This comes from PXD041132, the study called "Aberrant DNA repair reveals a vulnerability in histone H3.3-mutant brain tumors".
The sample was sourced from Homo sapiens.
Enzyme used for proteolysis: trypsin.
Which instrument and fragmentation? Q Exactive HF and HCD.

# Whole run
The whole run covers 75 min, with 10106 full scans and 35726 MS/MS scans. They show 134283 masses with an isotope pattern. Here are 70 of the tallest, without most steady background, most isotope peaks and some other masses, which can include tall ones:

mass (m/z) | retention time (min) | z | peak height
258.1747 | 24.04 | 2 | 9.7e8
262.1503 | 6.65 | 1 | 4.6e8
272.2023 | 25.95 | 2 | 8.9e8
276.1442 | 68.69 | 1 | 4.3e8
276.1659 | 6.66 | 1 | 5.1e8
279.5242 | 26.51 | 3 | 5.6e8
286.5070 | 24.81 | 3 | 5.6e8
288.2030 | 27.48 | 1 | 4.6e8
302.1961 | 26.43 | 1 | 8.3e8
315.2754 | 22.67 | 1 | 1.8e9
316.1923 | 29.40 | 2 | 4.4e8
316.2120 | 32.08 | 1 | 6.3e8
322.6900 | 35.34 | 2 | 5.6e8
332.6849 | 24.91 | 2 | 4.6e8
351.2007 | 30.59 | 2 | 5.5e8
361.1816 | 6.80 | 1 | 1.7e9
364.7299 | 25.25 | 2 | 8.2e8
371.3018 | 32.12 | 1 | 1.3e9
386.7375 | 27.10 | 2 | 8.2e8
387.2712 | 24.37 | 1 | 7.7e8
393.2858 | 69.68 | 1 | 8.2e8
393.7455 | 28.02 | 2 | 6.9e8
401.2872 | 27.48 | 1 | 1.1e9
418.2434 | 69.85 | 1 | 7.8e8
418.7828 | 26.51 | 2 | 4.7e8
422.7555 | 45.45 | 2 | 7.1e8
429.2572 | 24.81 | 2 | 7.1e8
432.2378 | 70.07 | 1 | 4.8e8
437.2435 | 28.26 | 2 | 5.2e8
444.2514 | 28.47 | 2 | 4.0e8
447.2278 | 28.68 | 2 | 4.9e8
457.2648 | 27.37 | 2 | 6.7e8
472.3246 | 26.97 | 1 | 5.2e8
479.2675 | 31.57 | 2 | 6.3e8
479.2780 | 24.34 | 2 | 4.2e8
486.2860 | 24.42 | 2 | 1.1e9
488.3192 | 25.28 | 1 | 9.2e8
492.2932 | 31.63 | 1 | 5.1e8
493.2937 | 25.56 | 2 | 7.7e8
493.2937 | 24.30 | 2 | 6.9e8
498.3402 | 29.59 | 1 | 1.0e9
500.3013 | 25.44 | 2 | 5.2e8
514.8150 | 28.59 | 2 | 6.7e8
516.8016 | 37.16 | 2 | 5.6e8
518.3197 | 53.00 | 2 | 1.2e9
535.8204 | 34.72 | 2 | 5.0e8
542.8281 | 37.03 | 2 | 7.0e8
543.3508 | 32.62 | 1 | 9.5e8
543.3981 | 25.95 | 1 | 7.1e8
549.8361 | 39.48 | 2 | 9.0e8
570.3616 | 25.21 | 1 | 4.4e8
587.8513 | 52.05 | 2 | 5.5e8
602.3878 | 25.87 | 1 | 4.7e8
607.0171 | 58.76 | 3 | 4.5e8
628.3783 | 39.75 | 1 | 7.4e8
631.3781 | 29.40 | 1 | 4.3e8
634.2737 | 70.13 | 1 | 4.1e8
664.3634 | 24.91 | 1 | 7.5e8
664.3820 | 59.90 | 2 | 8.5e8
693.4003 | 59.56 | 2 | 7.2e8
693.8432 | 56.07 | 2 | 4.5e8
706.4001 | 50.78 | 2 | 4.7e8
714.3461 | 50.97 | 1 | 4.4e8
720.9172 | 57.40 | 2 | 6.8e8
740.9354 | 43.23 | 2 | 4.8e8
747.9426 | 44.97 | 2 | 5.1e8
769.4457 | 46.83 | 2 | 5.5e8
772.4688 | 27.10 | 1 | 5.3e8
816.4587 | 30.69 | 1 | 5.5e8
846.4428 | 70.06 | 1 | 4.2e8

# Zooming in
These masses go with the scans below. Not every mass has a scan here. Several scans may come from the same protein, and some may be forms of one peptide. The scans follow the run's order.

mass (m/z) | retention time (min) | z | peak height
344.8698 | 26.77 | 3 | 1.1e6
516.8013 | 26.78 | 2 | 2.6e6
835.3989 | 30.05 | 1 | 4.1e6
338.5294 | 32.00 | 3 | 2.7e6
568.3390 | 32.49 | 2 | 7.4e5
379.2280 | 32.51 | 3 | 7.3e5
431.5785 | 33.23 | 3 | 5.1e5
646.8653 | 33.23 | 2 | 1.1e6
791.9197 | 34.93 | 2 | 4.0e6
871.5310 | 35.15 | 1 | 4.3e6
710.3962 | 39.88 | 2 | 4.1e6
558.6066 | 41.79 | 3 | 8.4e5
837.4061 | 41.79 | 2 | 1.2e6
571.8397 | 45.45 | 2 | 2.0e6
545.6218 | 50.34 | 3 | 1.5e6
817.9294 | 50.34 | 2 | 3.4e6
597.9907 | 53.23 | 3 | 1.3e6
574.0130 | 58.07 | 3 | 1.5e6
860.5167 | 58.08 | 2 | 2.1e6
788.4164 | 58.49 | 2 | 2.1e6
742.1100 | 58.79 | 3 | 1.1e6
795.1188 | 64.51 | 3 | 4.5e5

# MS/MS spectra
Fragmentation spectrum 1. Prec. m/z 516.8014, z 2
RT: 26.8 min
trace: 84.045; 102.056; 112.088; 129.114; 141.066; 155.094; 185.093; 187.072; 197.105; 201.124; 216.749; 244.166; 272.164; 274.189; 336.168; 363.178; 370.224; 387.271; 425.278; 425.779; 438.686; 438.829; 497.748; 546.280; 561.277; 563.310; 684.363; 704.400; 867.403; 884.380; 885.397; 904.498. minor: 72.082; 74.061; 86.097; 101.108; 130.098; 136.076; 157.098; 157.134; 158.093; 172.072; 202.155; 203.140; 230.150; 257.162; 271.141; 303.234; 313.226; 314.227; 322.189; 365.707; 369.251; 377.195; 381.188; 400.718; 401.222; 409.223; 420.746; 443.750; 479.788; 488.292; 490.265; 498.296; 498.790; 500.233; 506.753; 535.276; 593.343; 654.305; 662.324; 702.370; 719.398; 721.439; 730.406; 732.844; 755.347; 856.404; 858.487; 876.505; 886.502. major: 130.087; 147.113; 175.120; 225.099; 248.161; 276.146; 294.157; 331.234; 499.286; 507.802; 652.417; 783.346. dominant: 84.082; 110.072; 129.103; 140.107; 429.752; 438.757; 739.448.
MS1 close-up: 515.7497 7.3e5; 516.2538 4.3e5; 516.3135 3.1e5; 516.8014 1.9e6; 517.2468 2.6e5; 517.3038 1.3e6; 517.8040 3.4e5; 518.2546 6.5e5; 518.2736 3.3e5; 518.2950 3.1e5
Identified fragments: 72.082 V immonium, 84.082 K-17 immonium, 101.108 K immonium, 110.072 H immonium, 129.103 a2, 130.087 y1-17, 147.113 y1, 157.098 b2, 197.105 HS-28 internal, 225.099 HS internal, 276.146 b3-18, 294.157 b3, 313.226 y2-18, 322.189 HK(+56.03) internal, 331.234 y2, 363.178 b4-18, 369.251 K(+56.03)K(+56.03) internal, 370.224 y5^2+, 381.188 b4, 409.223 SHK(+56.03) internal, 429.752 y6-18^2+, 438.757 y6^2+, 443.750 b7^2+, 488.292 y7^2+, 500.233 b5-18, 507.802 prec-18^2+, 546.280 HSHK(+56.03) internal, 593.343 SHK(+56.03)K(+56.03) internal, 652.417 y4, 684.363 b6-18, 702.370 b6, 721.439 y5-18, 739.448 y5, 876.505 y6
Peptide call: GVHSHK(+56.03)K(+56.03)K
Chance of being right: 0.90

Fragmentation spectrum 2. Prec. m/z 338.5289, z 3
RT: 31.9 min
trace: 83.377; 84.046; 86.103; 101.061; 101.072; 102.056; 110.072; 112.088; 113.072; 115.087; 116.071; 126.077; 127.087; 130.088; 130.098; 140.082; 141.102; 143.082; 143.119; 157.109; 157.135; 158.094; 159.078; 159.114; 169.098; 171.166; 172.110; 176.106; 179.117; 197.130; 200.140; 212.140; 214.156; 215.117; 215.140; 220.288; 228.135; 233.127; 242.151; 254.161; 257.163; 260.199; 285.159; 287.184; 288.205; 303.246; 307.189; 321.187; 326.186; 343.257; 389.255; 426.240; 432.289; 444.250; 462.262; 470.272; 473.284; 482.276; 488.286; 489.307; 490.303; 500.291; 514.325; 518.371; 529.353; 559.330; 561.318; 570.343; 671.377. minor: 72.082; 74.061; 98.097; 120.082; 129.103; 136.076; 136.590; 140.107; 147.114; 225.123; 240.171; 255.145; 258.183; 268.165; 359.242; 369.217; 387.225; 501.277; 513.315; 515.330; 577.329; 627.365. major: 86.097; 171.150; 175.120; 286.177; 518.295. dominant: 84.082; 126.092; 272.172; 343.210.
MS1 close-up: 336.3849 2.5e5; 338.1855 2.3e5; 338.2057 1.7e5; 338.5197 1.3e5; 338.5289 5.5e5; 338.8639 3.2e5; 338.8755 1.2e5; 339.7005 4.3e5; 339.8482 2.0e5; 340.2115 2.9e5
Identified fragments: no assignments
Peptide call: unknown

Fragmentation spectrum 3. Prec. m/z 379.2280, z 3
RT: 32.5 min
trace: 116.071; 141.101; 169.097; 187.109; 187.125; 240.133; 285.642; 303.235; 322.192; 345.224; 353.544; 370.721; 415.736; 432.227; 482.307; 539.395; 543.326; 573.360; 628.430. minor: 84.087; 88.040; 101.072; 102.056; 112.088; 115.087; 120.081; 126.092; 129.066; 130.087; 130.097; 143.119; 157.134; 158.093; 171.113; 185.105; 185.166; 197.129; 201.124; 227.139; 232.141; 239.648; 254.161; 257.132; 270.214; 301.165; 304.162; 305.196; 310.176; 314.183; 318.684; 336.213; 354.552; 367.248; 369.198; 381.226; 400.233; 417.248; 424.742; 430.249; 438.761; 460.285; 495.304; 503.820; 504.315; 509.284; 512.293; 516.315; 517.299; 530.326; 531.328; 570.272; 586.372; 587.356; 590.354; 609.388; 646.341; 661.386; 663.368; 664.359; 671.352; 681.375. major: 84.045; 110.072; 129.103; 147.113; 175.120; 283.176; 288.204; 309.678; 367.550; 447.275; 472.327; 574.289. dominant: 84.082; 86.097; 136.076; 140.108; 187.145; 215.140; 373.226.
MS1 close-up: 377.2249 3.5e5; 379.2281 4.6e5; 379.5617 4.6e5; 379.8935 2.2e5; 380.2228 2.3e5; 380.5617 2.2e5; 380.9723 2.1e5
Identified fragments: 84.045 E-18 immonium, 86.097 L/I immonium, 101.072 Q immonium, 102.056 a1, 110.072 H immonium, 112.088 R-17 immonium, 158.093 y1-17, 175.120 y1, 215.140 a2, 288.204 y2, 305.196 y4^2+, 336.213 y7^3+, 373.226 prec-18^3+, 381.226 b3-18, 415.736 b6-18^2+, 424.742 b6^2+, 438.761 y6-17^2+, 447.275 y6^2+, 472.327 y3, 495.304 y7-17^2+, 503.820 y7^2+, 509.284 b4-18, 609.388 y4, 646.341 b5-18, 664.359 b5
Peptide call: EIRQHK(+56.03)LR
Chance of being right: 0.90

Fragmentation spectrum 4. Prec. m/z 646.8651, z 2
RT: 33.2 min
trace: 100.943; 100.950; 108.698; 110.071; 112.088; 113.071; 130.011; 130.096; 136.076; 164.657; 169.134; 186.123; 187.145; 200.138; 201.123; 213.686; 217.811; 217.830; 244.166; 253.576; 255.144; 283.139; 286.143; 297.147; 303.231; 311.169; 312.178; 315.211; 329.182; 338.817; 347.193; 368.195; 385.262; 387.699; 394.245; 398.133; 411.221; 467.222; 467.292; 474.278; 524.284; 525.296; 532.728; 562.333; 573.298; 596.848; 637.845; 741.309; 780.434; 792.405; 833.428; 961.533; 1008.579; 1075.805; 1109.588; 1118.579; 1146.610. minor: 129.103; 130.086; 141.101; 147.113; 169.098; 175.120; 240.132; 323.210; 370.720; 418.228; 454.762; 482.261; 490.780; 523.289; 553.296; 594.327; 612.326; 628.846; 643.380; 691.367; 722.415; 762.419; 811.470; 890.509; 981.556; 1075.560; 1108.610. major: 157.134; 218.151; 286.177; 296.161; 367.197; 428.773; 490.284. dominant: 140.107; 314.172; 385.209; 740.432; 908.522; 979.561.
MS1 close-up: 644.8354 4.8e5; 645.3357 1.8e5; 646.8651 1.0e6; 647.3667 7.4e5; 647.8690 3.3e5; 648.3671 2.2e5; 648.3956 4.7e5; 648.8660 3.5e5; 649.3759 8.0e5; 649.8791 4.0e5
Identified fragments: 129.103 y1-18, 130.086 y1-17, 141.101 AP-28 internal, 147.113 y1, 157.134 a1, 169.098 AP internal, 200.138 y2-18, 201.123 y2-17, 218.151 y2, 240.132 APA internal, 286.177 a2, 296.161 b2-18, 297.147 b2-17, 314.172 b2, 323.210 PPK internal, 329.182 y3-18, 347.193 y3, 367.197 b3-18, 370.720 y7^2+, 385.209 b3, 394.245 APPK internal, 418.228 y4, 454.762 y9^2+, 482.261 b4, 490.284 y10^2+, 523.289 PPKAE internal, 553.296 b5, 562.333 PAPPKA internal, 594.327 PPKAEA internal, 643.380 y6, 722.415 y7-18, 740.432 y7, 811.470 y8, 890.509 y9-18, 908.522 y9, 979.561 y10, 1108.610 y11, 1146.610 b11
Peptide call: K(+56.03)EAPAPPKAEAK
Chance of being right: 0.90

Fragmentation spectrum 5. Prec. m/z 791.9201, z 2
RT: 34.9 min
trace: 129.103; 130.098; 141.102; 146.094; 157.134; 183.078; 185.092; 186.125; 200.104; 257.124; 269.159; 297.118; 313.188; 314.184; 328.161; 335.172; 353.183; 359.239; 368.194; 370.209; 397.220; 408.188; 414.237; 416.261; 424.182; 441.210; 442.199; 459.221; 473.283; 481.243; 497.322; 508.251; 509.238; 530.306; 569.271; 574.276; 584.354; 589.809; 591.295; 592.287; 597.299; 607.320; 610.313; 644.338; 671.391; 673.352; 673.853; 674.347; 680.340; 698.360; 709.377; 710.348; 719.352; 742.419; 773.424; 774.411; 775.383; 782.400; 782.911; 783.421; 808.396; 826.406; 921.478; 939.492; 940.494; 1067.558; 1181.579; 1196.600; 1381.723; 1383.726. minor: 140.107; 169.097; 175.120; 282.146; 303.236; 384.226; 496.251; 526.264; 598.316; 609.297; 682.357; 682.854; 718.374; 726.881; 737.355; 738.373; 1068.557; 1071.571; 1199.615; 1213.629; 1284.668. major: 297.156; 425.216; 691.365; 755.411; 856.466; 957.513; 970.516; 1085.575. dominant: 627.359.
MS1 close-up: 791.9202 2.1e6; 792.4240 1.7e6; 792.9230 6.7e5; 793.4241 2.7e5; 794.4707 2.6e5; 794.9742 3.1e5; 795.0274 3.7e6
Identified fragments: 129.103 y1-18, 183.078 b2-17, 200.104 b2, 384.226 b3, 497.322 y4, 584.354 y5, 592.287 b11^2+, 671.391 y6, 710.348 b13-17^2+, 742.419 y7, 782.911 prec-18^2+, 783.421 prec-17^2+, 970.516 y9, 1071.571 y10, 1199.615 y11, 1383.726 y12
Peptide call: AQK(+56.03)QTPMASSPRPK
Chance of being right: 0.40

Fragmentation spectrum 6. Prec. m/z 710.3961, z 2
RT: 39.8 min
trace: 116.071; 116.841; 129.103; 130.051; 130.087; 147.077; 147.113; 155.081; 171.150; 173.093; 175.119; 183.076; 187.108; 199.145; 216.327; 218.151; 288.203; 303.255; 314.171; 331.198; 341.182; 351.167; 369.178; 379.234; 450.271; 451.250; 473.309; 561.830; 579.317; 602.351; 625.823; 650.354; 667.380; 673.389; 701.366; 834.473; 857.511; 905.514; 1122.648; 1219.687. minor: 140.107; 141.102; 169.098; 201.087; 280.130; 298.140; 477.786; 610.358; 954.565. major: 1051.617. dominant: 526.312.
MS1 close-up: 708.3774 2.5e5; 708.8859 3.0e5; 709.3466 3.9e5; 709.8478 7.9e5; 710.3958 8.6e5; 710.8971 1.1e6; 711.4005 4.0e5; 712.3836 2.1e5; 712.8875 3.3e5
Identified fragments: 129.103 y1-18, 130.087 y1-17, 141.102 AP-28 internal, 147.113 y1, 169.098 AP internal, 173.093 a2, 183.076 b2-18, 201.087 b2, 218.151 y2, 280.130 b3-18, 298.140 b3, 341.182 a4, 351.167 b4-18, 369.178 b4, 379.234 PPK(+56.03) internal, 450.271 APPK(+56.03) internal, 473.309 y4, 477.786 y8^2+, 526.312 y9^2+, 561.830 y10^2+, 579.317 PPK(+56.03)AE internal, 602.351 y5, 610.358 y11^2+, 650.354 PPK(+56.03)AEA internal, 673.389 y6, 857.511 y7, 954.565 y8, 1051.617 y9, 1122.648 y10
Peptide call: EAPAPPK(+56.03)AEAK(+56.03)AK
Chance of being right: 0.90

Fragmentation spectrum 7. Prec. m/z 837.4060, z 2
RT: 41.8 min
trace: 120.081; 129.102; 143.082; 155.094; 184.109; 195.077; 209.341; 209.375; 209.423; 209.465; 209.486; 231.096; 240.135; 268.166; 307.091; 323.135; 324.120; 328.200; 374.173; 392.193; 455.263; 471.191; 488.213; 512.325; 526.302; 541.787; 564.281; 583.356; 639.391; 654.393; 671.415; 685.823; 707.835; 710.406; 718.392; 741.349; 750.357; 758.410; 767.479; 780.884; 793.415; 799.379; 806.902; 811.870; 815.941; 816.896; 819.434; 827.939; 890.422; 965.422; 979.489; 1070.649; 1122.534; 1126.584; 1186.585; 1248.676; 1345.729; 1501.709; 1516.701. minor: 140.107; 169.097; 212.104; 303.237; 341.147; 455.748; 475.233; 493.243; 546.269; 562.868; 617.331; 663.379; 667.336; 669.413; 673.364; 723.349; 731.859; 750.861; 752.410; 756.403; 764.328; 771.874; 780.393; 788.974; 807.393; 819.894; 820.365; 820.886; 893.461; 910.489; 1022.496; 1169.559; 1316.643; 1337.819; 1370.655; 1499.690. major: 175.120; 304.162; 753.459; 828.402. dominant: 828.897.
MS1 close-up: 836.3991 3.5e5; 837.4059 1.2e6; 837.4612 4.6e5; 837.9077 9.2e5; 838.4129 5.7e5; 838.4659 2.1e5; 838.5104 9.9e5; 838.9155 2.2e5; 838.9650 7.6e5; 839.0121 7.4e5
Identified fragments: 120.081 F immonium, 175.120 y1, 184.109 a2, 195.077 b2-17, 212.104 b2, 304.162 y2, 323.135 b3-18, 324.120 b3-17, 341.147 b3, 374.173 PEF internal, 455.748 y6^2+, 471.191 b4-17, 488.213 b4, 617.331 y4, 667.336 y9^2+, 723.349 y10-17^2+, 731.859 y10^2+, 741.349 b11-18^2+, 750.357 b11^2+, 750.861 b11^2+ iso1, 756.403 y5-17, 764.328 b6, 771.874 y11-17^2+, 780.393 y11^2+, 828.402 prec-18^2+, 828.897 prec-17^2+, 893.461 y6-17, 910.489 y6, 1022.496 y7-17, 1316.643 y9-17, 1370.655 b10, 1499.690 b11
Peptide call: NPEFFEHRK(+56.03)EER
Chance of being right: 0.90

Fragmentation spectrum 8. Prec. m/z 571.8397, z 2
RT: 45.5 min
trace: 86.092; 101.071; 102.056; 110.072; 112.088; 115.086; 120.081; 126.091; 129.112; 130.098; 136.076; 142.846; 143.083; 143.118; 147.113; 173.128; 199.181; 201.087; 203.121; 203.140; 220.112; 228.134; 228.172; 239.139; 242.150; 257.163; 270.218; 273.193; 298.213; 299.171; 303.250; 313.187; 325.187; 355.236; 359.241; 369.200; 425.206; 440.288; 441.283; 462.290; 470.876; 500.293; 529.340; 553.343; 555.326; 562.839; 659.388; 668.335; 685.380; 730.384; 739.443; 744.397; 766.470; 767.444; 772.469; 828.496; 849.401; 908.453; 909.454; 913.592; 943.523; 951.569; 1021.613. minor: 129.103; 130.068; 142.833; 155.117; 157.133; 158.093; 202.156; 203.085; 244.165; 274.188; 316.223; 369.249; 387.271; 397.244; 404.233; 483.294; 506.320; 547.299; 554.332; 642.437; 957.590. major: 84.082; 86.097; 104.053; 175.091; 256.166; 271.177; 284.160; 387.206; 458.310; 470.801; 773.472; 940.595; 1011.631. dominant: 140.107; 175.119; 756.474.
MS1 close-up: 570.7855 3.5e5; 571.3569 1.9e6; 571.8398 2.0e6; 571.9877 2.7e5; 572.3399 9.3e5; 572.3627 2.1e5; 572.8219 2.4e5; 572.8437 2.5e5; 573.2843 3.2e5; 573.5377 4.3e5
Identified fragments: 86.097 L/I immonium, 104.053 M immonium, 112.088 R-17 immonium, 158.093 y1-17, 175.091 a2, 175.119 y1, 203.085 b2, 228.172 AK(+56.03)-28 internal, 256.166 AK(+56.03) internal, 257.163 y2-17, 271.177 K(+56.03)N-28 internal, 274.188 y2, 299.171 K(+56.03)N internal, 369.200 b3-18, 369.249 K(+56.03)K(+56.03) internal, 387.206 b3, 387.271 y3, 440.288 AK(+56.03)K(+56.03) internal, 441.283 y4-17, 458.310 y4, 462.290 y7-17^2+, 470.801 y7^2+, 483.294 K(+56.03)K(+56.03)N internal, 506.320 y8^2+, 554.332 AK(+56.03)K(+56.03)N internal, 555.326 y5-17, 562.839 prec-18^2+, 739.443 y6-17, 756.474 y6, 940.595 y7, 1011.631 y8
Peptide call: MAK(+56.03)K(+56.03)NAIVR
Chance of being right: 0.90

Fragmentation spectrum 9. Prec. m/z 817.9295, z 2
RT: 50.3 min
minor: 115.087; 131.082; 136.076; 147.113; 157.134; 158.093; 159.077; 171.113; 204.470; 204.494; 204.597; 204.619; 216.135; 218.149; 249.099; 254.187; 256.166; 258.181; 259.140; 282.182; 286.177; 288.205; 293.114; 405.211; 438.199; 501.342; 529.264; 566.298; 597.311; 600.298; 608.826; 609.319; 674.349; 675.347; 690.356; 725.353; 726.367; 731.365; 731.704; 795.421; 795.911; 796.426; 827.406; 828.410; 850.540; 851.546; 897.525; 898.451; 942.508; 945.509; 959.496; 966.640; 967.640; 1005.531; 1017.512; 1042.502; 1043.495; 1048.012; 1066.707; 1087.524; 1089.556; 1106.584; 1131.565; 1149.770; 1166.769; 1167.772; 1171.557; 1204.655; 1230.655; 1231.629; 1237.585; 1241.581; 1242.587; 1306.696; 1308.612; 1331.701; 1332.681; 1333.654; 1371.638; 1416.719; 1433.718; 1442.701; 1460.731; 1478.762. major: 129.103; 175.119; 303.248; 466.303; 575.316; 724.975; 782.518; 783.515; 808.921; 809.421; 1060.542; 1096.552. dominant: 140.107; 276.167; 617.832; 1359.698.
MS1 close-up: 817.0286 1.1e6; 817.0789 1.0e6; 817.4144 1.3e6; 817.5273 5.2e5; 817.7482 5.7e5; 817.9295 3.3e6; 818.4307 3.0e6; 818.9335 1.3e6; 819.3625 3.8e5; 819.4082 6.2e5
Identified fragments: 157.134 a1, 158.093 y1-17, 171.113 AV internal, 175.119 y1, 258.181 a2, 259.140 y2-17, 276.167 y2, 286.177 b2, 405.211 y3, 529.264 b4, 566.298 b9^2+, 575.316 y5, 608.826 y10-18^2+, 609.319 y10-17^2+, 617.832 y10^2+, 675.347 y11^2+, 808.921 prec-18^2+, 809.421 prec-17^2+, 942.508 y8-17, 945.509 b7, 1060.542 b8, 1089.556 y9-17, 1106.584 y9, 1131.565 b9, 1230.655 b10, 1331.701 a11, 1332.681 y11-17, 1359.698 b11, 1433.718 y12-17, 1460.731 b12
Peptide call: K(+56.03)TDQFLRDAVETR
Chance of being right: 0.85

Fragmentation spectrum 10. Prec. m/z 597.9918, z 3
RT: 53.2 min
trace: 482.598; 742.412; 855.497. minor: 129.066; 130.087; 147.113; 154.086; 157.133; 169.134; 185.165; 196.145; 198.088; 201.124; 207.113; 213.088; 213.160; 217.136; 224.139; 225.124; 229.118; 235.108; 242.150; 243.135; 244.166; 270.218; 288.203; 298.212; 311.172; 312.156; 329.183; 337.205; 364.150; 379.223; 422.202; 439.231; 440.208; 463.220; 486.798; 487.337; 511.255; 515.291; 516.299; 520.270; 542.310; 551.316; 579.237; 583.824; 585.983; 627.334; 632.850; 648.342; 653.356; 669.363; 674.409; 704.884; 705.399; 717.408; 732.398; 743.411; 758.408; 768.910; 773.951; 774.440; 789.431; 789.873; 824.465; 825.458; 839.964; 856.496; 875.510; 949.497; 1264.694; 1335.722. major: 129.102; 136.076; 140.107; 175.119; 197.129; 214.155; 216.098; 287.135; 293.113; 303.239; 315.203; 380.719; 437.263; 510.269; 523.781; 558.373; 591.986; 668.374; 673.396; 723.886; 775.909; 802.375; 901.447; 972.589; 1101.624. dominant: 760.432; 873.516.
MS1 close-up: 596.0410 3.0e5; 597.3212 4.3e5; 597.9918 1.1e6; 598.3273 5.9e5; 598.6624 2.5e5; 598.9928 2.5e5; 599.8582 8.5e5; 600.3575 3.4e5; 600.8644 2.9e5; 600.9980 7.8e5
Identified fragments: 136.076 Y immonium, 175.119 y1, 185.165 VL-28 internal, 198.088 SQ-18 internal, 201.124 IS internal, 207.113 AY-28 internal, 213.160 VL internal, 214.155 a2, 216.098 SQ internal, 224.139 b2-18, 225.124 b2-17, 229.118 EV internal, 235.108 AY internal, 242.150 b2, 287.135 SQA internal, 293.113 YE internal, 311.172 b3-18, 312.156 b3-17, 329.183 b3, 337.205 y5^2+, 364.150 AYE internal, 380.719 y6^2+, 437.263 y7^2+, 439.231 b4-18, 440.208 b4-17, 463.220 AYEV internal, 486.798 y8^2+, 487.337 y3, 510.269 b5-18, 511.255 b5-17, 542.310 y9-18^2+, 551.316 y9^2+, 558.373 y4, 591.986 prec-18^3+, 632.850 y10^2+, 668.374 y11^2+, 673.396 y5, 723.886 y12-17^2+, 732.398 y12^2+, 742.412 y6-18, 743.411 y6-17, 760.432 y6, 775.909 y13^2+, 802.375 b7-18, 855.497 y7-18, 856.496 y7-17, 873.516 y7, 901.447 b8-18, 972.589 y8, 1101.624 y9, 1264.694 y10, 1335.722 y11
Peptide call: QISQAYEVLSDAK(+56.03)KR
Chance of being right: 0.50
Also possible: QISQAYEVLSDAKK(+56.03)R 0.35

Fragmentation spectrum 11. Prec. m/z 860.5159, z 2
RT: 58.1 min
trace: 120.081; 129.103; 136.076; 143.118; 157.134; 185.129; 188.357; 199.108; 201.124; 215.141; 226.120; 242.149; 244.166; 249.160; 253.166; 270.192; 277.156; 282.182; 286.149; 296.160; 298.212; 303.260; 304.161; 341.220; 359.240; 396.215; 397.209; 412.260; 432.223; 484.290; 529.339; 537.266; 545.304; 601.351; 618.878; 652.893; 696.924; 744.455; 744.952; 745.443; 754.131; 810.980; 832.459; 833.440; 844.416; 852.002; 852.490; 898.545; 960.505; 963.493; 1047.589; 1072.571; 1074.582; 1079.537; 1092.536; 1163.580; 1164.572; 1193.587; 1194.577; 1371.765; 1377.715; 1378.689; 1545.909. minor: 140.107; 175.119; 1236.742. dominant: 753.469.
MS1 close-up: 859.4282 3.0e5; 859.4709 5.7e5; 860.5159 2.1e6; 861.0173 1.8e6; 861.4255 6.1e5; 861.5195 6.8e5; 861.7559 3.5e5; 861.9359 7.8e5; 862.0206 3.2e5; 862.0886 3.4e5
Identified fragments: 157.134 AL-28 internal, 175.119 y1, 185.129 AL internal, 226.120 PQ internal, 242.149 QL internal, 270.192 IR internal, 286.149 y2-17, 298.212 LK(+56.03) internal, 484.290 b4, 601.351 y5, 618.878 y10^2+, 652.893 b11^2+, 696.924 y11^2+, 744.952 y12-17^2+, 753.469 y12^2+, 810.980 y13^2+, 852.002 prec-17^2+, 898.545 y7, 1236.742 y10, 1545.909 b13
Peptide call: VDIRPQLLK(+56.03)NALQR
Chance of being right: 0.90

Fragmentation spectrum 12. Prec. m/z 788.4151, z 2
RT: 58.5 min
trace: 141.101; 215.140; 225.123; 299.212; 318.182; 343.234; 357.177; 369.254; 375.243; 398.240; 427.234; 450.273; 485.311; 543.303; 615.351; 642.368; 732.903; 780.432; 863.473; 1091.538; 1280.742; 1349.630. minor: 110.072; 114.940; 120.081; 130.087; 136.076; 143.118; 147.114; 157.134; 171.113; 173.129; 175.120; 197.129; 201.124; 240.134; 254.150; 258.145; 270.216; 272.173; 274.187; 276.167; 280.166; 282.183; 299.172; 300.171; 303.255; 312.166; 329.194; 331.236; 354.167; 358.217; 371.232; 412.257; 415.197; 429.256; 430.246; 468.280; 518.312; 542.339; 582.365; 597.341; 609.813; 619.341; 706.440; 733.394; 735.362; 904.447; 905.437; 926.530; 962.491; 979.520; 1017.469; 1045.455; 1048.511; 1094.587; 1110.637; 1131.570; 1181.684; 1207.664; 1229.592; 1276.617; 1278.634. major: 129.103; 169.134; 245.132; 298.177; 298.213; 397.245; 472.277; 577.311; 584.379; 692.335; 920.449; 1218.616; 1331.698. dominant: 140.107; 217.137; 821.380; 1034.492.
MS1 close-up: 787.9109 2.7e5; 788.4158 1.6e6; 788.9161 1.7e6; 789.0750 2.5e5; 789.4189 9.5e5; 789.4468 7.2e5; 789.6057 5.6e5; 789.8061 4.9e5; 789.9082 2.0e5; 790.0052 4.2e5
Identified fragments: 120.081 F immonium, 175.120 y1, 217.137 a2, 245.132 b2, 270.216 LK(+56.03)-28 internal, 272.173 y2, 298.213 LK(+56.03) internal, 299.172 K(+56.03)N internal, 312.166 y3-17, 329.194 y3, 358.217 b3, 398.240 K(+56.03)NV internal, 412.257 LK(+56.03)N internal, 429.256 MLK(+56.03) internal, 430.246 y4, 542.339 b4, 577.311 y5, 609.813 y10^2+, 692.335 y6, 821.380 y7, 920.449 y8, 1017.469 y9-17, 1034.492 y9, 1218.616 y10, 1331.698 y11
Peptide call: IMLK(+56.03)NVEDFTGPR
Chance of being right: 0.90

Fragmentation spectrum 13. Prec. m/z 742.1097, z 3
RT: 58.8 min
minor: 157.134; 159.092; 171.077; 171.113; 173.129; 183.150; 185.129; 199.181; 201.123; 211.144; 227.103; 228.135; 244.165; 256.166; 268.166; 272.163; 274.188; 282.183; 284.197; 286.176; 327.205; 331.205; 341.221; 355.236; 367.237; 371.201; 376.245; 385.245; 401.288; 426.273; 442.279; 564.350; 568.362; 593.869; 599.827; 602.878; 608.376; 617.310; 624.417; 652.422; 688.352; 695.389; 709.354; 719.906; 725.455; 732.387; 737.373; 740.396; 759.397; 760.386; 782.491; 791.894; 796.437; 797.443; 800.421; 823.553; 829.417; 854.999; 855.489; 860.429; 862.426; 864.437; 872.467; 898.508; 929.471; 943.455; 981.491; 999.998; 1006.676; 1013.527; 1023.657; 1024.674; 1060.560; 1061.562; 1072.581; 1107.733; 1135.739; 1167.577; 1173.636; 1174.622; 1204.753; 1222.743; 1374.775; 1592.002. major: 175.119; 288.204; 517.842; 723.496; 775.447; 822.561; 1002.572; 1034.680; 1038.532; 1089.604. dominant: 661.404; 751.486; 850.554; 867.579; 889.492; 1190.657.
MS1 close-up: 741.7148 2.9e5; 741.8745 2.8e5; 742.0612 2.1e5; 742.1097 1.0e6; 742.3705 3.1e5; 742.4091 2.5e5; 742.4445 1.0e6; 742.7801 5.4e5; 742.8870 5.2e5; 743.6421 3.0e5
Identified fragments: 157.134 a1, 173.129 SL-28 internal, 175.119 y1, 183.150 PL-28 internal, 201.123 SL internal, 211.144 PL internal, 228.135 LN internal, 268.166 b2-18, 284.197 VK(+56.03) internal, 286.176 b2, 288.204 y2, 331.205 y5^2+, 367.237 b6-18^2+, 376.245 b6^2+, 385.245 VK(+56.03)T internal, 401.288 y3, 442.279 b3, 517.842 b8^2+, 564.350 y4, 568.362 b9^2+, 602.878 b10-18^2+, 624.417 a5, 652.422 b5, 661.404 y5, 751.486 b6, 775.447 y6, 822.561 a7, 850.554 b7, 872.467 y7-17, 889.492 y7, 1002.572 y8, 1006.676 a8, 1034.680 b8, 1072.581 y9-17, 1089.604 y9, 1173.636 y10-17, 1190.657 y10, 1204.753 b10-18, 1222.743 b10, 1374.775 y11
Peptide call: K(+56.03)TRPLVVK(+56.03)TSLNNPYIIR
Chance of being right: 0.55
Also possible: (+56.03)-KTRPLVVK(+56.03)TSLNNPYIIR 0.30

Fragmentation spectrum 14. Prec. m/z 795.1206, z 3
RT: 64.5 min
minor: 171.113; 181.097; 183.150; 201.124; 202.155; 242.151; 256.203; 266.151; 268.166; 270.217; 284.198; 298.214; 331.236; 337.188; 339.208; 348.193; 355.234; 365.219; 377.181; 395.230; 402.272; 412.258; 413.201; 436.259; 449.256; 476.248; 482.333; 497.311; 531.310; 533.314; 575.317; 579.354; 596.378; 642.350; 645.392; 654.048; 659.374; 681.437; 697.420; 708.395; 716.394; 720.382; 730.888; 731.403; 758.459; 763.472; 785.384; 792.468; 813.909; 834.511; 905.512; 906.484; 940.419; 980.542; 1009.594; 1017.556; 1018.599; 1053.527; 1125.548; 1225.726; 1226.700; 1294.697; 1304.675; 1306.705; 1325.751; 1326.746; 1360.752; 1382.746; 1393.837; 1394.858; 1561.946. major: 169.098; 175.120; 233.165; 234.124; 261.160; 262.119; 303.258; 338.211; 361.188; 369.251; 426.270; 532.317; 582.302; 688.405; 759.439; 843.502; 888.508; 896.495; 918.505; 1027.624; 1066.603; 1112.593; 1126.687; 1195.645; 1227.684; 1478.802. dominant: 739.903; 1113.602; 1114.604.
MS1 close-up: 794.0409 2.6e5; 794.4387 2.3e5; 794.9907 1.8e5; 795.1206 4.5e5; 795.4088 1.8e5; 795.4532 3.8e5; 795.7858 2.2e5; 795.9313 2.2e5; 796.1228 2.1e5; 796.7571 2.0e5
Identified fragments: 175.120 y1, 233.165 a2, 261.160 b2, 284.198 AIV internal, 377.181 y3, 413.201 PSVE internal, 476.248 y4, 482.333 K(+56.03)K(+56.03)L internal, 532.317 YK(+56.03)K(+56.03) internal, 575.317 y5, 654.048 y17^3+, 659.374 b10^2+, 688.405 y6, 739.903 y14^2+, 759.439 y7, 792.468 b5, 888.508 y16^2+, 896.495 y8, 1066.603 y10, 1195.645 y11, 1478.802 y14
Peptide call: FLYK(+56.03)K(+56.03)LPSVEGLHAIVVSDR
Chance of being right: 0.90

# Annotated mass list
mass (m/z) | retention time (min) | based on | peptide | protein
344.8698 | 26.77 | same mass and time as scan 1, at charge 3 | GVHSHK(+56.03)K(+56.03)K | RPL23A
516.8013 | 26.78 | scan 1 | GVHSHK(+56.03)K(+56.03)K | RPL23A
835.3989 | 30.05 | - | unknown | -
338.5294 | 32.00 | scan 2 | unknown | -
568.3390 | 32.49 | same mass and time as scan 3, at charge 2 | EIRQHK(+56.03)LR | HRAS
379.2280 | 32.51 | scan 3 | EIRQHK(+56.03)LR | HRAS
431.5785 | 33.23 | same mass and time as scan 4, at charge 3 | K(+56.03)EAPAPPKAEAK | RPL23A
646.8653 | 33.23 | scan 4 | K(+56.03)EAPAPPKAEAK | RPL23A
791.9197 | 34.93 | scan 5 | AQK(+56.03)QTPMASSPRPK (only a guess) | HP1BP3, if the peptide is right
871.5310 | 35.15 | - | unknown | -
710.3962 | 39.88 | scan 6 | EAPAPPK(+56.03)AEAK(+56.03)AK | RPL23A
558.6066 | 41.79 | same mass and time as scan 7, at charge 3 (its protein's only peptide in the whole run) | NPEFFEHRK(+56.03)EER | PAPSS1 (rests on one peptide)
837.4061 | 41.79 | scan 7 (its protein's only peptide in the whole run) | NPEFFEHRK(+56.03)EER | PAPSS1 (rests on one peptide)
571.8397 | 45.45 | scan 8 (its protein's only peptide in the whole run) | MAK(+56.03)K(+56.03)NAIVR | ATP2A1 (or a close relative) (rests on one peptide)
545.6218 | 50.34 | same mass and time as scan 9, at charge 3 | K(+56.03)TDQFLRDAVETR | COQ9
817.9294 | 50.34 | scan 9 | K(+56.03)TDQFLRDAVETR | COQ9
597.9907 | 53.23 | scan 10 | QISQAYEVLSDAK(+56.03)KR (site uncertain) | DNAJA1
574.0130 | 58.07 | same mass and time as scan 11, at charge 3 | VDIRPQLLK(+56.03)NALQR | HP1BP3
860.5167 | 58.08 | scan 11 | VDIRPQLLK(+56.03)NALQR | HP1BP3
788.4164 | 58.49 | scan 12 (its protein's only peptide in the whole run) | IMLK(+56.03)NVEDFTGPR | SPCS3 (rests on one peptide)
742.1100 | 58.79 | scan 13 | K(+56.03)TRPLVVK(+56.03)TSLNNPYIIR (site uncertain) | RPP38
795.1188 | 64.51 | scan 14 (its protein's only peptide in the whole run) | FLYK(+56.03)K(+56.03)LPSVEGLHAIVVSDR | LAMTOR3 (rests on one peptide)

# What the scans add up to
- Scans 1, 4 and 6: 3 peptides of Large ribosomal subunit protein uL23 (RPL23A, P62750). These scans cover residues 7-20 and 31-38 of its 156 residues.